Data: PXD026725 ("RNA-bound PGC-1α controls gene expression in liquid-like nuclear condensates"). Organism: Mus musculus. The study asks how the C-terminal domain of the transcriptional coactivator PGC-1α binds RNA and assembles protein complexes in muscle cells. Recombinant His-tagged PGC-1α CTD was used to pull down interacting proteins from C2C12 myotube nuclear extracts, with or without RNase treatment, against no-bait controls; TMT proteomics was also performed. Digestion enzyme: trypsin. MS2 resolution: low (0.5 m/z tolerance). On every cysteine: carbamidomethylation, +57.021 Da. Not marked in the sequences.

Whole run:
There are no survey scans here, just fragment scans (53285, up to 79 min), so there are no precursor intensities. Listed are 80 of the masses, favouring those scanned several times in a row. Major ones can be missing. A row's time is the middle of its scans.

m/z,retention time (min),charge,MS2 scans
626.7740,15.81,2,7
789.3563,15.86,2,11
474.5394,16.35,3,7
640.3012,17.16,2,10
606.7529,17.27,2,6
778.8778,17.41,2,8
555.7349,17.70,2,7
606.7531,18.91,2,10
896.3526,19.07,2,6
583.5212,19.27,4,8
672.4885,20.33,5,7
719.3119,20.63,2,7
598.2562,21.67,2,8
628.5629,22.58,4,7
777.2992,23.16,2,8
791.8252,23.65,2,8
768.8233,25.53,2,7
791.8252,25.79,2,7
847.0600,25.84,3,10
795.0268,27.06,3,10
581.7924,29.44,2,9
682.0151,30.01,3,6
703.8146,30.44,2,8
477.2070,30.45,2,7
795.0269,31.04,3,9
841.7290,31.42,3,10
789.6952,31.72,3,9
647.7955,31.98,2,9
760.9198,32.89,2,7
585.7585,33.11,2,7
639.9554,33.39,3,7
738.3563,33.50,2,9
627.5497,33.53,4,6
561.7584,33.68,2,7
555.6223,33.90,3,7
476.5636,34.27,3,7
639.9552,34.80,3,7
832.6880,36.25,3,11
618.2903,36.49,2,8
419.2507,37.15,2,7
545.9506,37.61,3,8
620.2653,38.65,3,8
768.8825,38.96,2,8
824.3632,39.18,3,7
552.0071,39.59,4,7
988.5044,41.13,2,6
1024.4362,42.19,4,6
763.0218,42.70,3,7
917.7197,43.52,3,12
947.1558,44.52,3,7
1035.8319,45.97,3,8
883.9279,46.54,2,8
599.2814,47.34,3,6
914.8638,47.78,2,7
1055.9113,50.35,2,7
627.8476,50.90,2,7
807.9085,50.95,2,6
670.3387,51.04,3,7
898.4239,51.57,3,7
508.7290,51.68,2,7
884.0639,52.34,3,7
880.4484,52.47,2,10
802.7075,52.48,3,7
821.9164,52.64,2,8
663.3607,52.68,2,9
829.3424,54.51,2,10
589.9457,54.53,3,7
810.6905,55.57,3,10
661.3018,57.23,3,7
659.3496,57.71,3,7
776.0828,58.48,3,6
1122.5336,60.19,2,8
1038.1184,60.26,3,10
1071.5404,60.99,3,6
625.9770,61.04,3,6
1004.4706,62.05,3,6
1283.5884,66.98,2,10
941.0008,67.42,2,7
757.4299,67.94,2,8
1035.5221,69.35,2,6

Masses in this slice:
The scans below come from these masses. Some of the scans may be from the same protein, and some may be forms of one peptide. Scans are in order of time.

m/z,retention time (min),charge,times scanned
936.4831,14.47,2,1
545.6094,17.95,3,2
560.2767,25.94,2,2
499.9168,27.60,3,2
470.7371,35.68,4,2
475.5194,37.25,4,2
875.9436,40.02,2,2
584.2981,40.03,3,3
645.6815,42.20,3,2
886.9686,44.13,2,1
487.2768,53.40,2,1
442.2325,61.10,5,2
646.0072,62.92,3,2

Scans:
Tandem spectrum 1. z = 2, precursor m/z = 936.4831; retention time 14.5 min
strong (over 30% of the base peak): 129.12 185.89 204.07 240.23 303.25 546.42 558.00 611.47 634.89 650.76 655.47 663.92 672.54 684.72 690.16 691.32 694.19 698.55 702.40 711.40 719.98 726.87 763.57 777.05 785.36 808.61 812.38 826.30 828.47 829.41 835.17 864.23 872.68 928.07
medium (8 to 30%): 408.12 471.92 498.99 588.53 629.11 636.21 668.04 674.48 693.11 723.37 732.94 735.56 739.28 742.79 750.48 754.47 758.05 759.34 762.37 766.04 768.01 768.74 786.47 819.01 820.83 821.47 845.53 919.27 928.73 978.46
Fragment assignments: 204.07: y2, 303.25: y3, 546.42: y5, 674.48: y6, 758.05: y14 2+, 808.61: y15 2+, 872.68: y16 2+, 672.54: b6, 828.47: b7, 129.12: y1-H2O, 240.23: b2-NH3
Top candidate: KQTENARPSGEKENVGK [99%]

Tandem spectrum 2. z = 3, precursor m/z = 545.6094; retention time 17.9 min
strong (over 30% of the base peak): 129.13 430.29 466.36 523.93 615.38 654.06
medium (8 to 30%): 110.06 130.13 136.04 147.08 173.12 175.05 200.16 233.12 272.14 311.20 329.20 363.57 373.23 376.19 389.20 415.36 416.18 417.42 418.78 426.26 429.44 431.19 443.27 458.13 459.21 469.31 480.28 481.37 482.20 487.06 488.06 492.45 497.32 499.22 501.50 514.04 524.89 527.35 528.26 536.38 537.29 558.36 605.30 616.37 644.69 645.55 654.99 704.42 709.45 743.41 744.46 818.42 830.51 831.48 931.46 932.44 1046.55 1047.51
Fragment assignments: 175.05: y1, 272.14: y2, 373.23: y3, 430.29: y4, 558.36: y5, 615.38: y6, 743.41: y7, 830.51: y8, 931.46: y9, 466.36: y9 2+, 1046.55: y10, 523.93: y10 2+, 605.30: y11 2+, 654.06: y12 2+, 200.16: b2, 329.20: b3, 426.26: b4, 704.42: b6, 311.20: b3-H2O or y9 3+, 136.04: immonium Y, 431.19: y4 isotope, 616.37: y6 isotope, 744.46: y7 isotope, 831.48: y8 isotope, 932.44: y9 isotope, 1047.51: y10 isotope
Top candidate: KAEPYDTSQGKGTPR [99%]

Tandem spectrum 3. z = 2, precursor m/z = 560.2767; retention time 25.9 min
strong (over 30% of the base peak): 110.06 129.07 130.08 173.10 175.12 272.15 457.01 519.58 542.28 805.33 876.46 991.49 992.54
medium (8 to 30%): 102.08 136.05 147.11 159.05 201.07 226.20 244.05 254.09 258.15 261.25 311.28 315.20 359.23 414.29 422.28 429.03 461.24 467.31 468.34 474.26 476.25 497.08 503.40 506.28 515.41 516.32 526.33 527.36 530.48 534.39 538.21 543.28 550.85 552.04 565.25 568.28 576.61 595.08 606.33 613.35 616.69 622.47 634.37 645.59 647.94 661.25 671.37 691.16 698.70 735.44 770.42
Fragment assignments: 175.12: y1, 516.32: y4, 805.33: y6, 876.46: y7, 991.49: y8, 244.05: b2, 315.20: b3, 226.20: b2-H2O, 992.54: y8 isotope
Top candidate: KDACELVER [99%]

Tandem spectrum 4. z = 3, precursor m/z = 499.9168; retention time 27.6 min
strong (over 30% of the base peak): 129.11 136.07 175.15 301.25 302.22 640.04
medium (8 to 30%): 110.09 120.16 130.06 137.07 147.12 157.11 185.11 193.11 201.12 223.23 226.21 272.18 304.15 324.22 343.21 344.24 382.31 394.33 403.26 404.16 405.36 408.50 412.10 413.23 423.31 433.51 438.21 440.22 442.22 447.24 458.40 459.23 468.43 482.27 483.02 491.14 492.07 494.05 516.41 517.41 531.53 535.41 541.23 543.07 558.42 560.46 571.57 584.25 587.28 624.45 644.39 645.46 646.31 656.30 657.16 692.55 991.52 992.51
Relative to scan 3, the neutral mass is about 378.19 Da heavier. The peaks in common include that scan's y1, y4 and y8.
Fragment assignments: 175.15: y1, 304.15: y2, 403.26: y3, 516.41: y4, 645.46: y5, 991.52: y8, 560.46: y9 2+, 624.45: y10 2+, 223.23: a2, 494.05: p-H2O 3+, 136.07: immonium Y, 404.16: y3 isotope, 517.41: y4 isotope, 646.31: y5 isotope, 992.51: y8 isotope
Top candidate: YSKKDACELVER [99%]

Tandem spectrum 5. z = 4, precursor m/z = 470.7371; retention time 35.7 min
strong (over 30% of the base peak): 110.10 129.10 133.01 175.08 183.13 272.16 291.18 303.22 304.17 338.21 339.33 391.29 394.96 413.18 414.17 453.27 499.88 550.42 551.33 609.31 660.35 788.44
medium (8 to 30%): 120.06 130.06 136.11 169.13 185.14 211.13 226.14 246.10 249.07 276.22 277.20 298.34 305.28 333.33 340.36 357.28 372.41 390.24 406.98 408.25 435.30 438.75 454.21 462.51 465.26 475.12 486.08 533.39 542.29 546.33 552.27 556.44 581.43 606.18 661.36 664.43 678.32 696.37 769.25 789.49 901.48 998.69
Fragment assignments: 175.08: y1, 303.22: y2, 475.12: y4, 546.33: y5, 660.35: y6, 788.44: y7, 394.96: y7 2+, 901.48: y8, 998.69: y9, 499.88: y9 2+, 556.44: y10 2+, 413.18: b3, 609.31: b5, 769.25: b6, 110.10: immonium H, 661.36: y6 isotope
Top candidate: HDCPVCLPLKNAGDKR [99%]

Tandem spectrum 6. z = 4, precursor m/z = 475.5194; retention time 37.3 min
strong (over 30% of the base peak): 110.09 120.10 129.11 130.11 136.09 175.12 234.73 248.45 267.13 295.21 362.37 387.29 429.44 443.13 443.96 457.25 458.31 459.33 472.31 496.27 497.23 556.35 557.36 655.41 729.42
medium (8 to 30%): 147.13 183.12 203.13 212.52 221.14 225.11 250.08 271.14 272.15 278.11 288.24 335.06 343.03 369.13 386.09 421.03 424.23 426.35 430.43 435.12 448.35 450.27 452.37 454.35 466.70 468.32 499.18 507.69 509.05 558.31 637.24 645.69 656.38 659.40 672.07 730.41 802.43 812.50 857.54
Fragment assignments: no assignments
Top candidate: unknown

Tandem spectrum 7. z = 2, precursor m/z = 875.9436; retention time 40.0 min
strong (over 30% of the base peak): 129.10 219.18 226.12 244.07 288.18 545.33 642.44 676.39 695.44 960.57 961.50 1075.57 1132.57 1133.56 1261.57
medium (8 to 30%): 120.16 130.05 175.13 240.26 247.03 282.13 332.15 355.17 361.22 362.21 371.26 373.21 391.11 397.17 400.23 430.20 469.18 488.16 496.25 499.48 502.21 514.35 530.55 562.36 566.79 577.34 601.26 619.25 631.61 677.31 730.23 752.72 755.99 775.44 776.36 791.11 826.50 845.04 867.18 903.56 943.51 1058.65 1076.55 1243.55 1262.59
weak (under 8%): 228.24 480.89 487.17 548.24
Fragment assignments: 175.13: y1, 288.18: y2, 548.24: y4, 961.50: y8, 1076.55: y9, 1133.56: y10, 1261.57: y11, 943.51: y8-H2O, 601.26: b5-NH3, 867.18: p-H2O 2+, 1262.59: y11 isotope
Top candidate: FDNIQGDAVKDLM[Oxidation]LR [98%]

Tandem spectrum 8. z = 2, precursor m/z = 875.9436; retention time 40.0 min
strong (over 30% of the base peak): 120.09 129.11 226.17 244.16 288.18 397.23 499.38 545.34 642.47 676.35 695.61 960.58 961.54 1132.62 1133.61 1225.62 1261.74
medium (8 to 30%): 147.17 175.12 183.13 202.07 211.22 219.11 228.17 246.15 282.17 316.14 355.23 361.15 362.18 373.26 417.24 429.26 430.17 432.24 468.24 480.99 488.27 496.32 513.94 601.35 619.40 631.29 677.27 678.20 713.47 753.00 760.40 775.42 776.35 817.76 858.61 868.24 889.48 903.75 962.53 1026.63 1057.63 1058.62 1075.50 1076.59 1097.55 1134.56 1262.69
Same precursor as scan 7 and at about the same time. Recurring here: scan 7's y1, y2, y8, y9, y10 and y11.
Fragment assignments: 175.12: y1, 288.18: y2, 961.54: y8, 1076.59: y9, 1133.61: y10, 1261.74: y11, 631.29: y11 2+, 960.58: b9, 417.24: y3-H2O, 1058.62: y9-H2O, 601.35: b5-NH3, 962.53: y8 isotope, 1134.56: y10 isotope, 1262.69: y11 isotope
Top candidate: FDNIQGDAVKDLM[Oxidation]LR [95%]

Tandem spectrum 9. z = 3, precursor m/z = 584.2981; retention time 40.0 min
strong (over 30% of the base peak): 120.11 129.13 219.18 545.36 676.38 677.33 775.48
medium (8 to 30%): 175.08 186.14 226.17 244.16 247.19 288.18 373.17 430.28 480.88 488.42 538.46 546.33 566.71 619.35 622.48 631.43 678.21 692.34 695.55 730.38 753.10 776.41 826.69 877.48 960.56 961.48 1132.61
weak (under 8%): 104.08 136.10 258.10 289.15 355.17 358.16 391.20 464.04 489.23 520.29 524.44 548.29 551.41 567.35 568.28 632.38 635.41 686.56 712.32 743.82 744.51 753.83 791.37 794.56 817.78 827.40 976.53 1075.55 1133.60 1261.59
Same neutral mass as scan 7, at another charge and at about the same time. Recurring here: that scan's y1, y2, y4 and y11.
Fragment assignments: 175.08: y1, 288.18: y2, 548.29: y4, 791.37: y6, 567.35: y10 2+, 1261.59: y11, 631.43: y11 2+, 960.56: b9, 480.88: b9 2+, 622.48: y11-H2O 2+, 120.11: immonium F
Top candidate: FDNIQGDAVKDLM[Oxidation]LR [99%]

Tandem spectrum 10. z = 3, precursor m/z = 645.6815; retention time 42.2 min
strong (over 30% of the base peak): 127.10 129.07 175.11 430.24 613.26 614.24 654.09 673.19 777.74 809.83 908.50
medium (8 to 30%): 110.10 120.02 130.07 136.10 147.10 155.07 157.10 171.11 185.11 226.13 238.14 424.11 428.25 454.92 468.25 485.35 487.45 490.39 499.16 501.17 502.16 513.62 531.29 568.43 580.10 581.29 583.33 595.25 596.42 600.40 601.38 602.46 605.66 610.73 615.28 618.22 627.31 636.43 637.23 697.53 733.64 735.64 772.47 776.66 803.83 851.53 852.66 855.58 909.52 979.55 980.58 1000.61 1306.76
Fragment assignments: 147.10: y1, 485.35: y4, 851.53: y7, 908.50: y8, 454.92: y8 2+, 979.55: y9, 490.39: y9 2+, 605.66: y11 2+, 1306.76: y12, 654.09: y12 2+, 697.53: y13 2+, 776.66: y15 2+, 855.58: y17 2+, 129.07: b2, 226.13: b3, 468.25: y4-NH3, 852.66: y7 isotope, 909.52: y8 isotope, 980.58: y9 isotope
Top candidate: GAPSASASPTEAGPLRPQIK [99%]

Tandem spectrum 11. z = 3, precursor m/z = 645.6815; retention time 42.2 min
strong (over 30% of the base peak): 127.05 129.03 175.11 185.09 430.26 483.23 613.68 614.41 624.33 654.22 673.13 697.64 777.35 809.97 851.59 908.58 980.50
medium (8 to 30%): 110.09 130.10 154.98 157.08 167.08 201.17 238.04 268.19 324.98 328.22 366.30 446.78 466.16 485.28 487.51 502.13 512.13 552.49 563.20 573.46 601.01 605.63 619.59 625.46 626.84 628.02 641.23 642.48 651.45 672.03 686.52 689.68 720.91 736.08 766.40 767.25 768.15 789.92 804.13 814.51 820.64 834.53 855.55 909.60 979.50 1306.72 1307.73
The same precursor as scan 10 and at about the same time. Recurring here: scan 10's y7, y8, y9, y11 2+, y12, y12 2+, y13 2+ and y17 2+.
Fragment assignments: 485.28: y4, 641.23: y5, 851.59: y7, 908.58: y8, 979.50: y9, 605.63: y11 2+, 1306.72: y12, 654.22: y12 2+, 697.64: y13 2+, 855.55: y17 2+, 626.84: y19 3+, 129.03: b2, 834.53: y7-NH3, 909.60: y8 isotope, 1307.73: y12 isotope
Top candidate: GAPSASASPTEAGPLRPQIK [99%]

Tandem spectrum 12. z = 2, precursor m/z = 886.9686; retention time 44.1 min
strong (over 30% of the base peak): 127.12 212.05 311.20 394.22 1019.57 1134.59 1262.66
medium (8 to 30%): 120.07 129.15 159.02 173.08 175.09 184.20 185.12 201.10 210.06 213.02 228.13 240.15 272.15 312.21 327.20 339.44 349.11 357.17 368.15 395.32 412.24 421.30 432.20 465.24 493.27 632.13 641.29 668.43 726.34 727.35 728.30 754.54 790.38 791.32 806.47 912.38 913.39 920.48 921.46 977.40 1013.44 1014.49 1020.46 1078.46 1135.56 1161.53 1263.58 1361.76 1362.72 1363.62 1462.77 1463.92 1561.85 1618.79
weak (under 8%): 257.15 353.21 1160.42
Fragment assignments: 175.09: y1, 921.46: y7, 1134.59: y9, 1262.66: y10, 632.13: y10 2+, 1363.62: y11, 1462.77: y12, 1618.79: y13, 311.20: b3, 806.47: y6-H2O, 493.27: b5-H2O, 1019.57: b10-NH3, 127.12: a2, 668.43: a7, 120.07: immonium F, 159.02: immonium W, 1020.46: b10-NH3 isotope, 1135.56: y9 isotope, 1263.58: y10 isotope, 1463.92: y12 isotope
Top candidate: GPRVTQGRPSFQWTR [99%]

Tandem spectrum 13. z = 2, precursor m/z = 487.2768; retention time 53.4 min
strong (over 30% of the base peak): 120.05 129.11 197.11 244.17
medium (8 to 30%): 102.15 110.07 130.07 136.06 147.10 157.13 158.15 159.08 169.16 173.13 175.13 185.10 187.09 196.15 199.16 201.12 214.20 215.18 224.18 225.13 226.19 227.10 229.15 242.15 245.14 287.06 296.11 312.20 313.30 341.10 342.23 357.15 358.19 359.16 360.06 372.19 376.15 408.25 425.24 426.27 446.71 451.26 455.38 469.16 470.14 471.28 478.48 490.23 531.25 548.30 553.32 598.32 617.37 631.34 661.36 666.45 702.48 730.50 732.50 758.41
Fragment assignments: 147.10: y1, 244.17: y2, 372.19: y3, 455.38: b4, 730.50: b6, 129.11: y1-H2O, 225.13: b2-H2O, 226.19: y2-H2O or b2-NH3, 478.48: p-H2O 2+, 120.05: immonium F
Top candidate: QNVLFQPK [75%] / KDLEKGQR [10%]
More than one peptide fits the precursor and some of the fragments.

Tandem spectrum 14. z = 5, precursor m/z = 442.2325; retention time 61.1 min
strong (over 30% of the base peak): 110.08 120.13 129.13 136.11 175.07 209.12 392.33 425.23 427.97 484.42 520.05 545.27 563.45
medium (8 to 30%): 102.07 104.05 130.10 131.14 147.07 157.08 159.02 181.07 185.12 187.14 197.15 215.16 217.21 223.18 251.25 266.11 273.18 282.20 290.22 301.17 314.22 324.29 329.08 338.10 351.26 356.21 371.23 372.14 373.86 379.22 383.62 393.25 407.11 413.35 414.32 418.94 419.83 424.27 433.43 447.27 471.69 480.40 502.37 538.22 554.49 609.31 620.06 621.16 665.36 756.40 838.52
Fragment assignments: 175.07: y1, 290.22: y2, 392.33: y6 2+, 427.97: y7 2+, 484.42: y8 2+, 520.05: y9 2+, 563.45: y10 2+, 620.06: y11 2+, 129.13: b2, 266.11: b3, 379.22: b4, 480.40: b5, 838.52: b8, 756.40: b15 2+, 157.08: y1-H2O, 273.18: y2-NH3, 104.05: immonium M, 110.08: immonium H
Top candidate: GAHLTTQEMLSALASHIRDR [99%]

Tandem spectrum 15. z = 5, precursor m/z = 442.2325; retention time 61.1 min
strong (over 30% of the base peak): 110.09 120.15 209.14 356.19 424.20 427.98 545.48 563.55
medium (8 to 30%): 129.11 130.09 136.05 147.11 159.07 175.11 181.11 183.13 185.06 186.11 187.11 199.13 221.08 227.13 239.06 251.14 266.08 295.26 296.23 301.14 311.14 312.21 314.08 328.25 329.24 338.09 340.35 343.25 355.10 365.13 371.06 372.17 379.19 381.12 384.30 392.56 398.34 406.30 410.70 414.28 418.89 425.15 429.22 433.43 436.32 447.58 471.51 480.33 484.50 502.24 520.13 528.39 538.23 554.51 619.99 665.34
Same precursor as scan 14 and at about the same time. The peaks in common include scan 14's b2, b3, b4, b5, y1, y7 2+, y10 2+ and y11 2+.
Fragment assignments: 175.11: y1, 427.98: y7 2+, 563.55: y10 2+, 619.99: y11 2+, 129.11: b2, 266.08: b3, 379.19: b4, 480.33: b5, 110.09: immonium H
Top candidate: GAHLTTQEMLSALASHIRDR [99%]

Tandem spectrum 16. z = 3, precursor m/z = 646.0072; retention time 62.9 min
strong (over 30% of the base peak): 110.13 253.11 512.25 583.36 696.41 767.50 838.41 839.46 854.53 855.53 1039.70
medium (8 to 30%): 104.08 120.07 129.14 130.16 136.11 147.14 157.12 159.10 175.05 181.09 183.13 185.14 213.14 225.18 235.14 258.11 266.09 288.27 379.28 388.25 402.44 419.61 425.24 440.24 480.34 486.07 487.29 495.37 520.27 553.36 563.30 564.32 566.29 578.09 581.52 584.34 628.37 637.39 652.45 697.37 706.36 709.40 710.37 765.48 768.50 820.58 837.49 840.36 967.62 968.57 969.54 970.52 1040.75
Against scan 14, the neutral mass is about 271.13 Da lighter. The peaks in common include scan 14's b2, b3, b4, b5, b8 and y1.
Fragment assignments: 175.05: y1, 288.27: y2, 425.24: y3, 213.14: y3 2+, 512.25: y4, 583.36: y5, 696.41: y6, 767.50: y7, 854.53: y8, 967.62: y9, 129.14: b2, 266.09: b3, 379.28: b4, 480.34: b5, 709.40: b7, 838.41: b8, 969.54: b9, 157.12: y1-H2O, 566.29: y5-NH3, 837.49: y8-NH3, 563.30: b6-H2O, 553.36: a6, 104.08: immonium M, 110.13: immonium H, 584.34: y5 isotope, 697.37: y6 isotope, 768.50: y7 isotope, 839.46: b8 isotope, 855.53: y8 isotope, 968.57: y9 isotope, 970.52: b9 isotope
Top candidate: GAHLTTQEMLSALASHIR [99%]

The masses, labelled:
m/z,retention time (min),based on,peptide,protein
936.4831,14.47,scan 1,KQTENARPSGEKENVGK,Lima1
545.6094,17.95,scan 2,KAEPYDTSQGKGTPR,Tlk2
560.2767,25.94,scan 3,KDACELVER,Tma16
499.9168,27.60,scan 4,YSKKDACELVER,Tma16
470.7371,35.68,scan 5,HDCPVCLPLKNAGDKR,Ep300
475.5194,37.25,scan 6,unassigned,-
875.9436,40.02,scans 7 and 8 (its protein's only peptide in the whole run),FDNIQGDAVKDLM[Oxidation]LR,Trappc12 (rests on one peptide)
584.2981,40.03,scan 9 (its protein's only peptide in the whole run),FDNIQGDAVKDLM[Oxidation]LR,Trappc12 (rests on one peptide)
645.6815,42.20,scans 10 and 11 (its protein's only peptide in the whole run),GAPSASASPTEAGPLRPQIK,Sox8 (rests on one peptide)
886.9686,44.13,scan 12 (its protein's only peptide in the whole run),GPRVTQGRPSFQWTR,Prss35 (rests on one peptide)
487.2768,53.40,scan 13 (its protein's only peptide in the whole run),QNVLFQPK (uncertain),"Trim30a, if the peptide is right (rests on one peptide)"
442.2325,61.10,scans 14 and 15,GAHLTTQEMLSALASHIRDR,Mrpl53
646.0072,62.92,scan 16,GAHLTTQEMLSALASHIR,Mrpl53

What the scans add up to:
- Scans 3 and 4: 2 peptides of Translation machinery-associated protein 16 (Tma16, Q9CR02). These scans cover residues 69-80 of its 221 residues.
- Scans 14, 15 and 16: 2 peptides of Large ribosomal subunit protein mL53 (Mrpl53, Q9D1H8). These scans cover residues 78-97 of its 118 residues.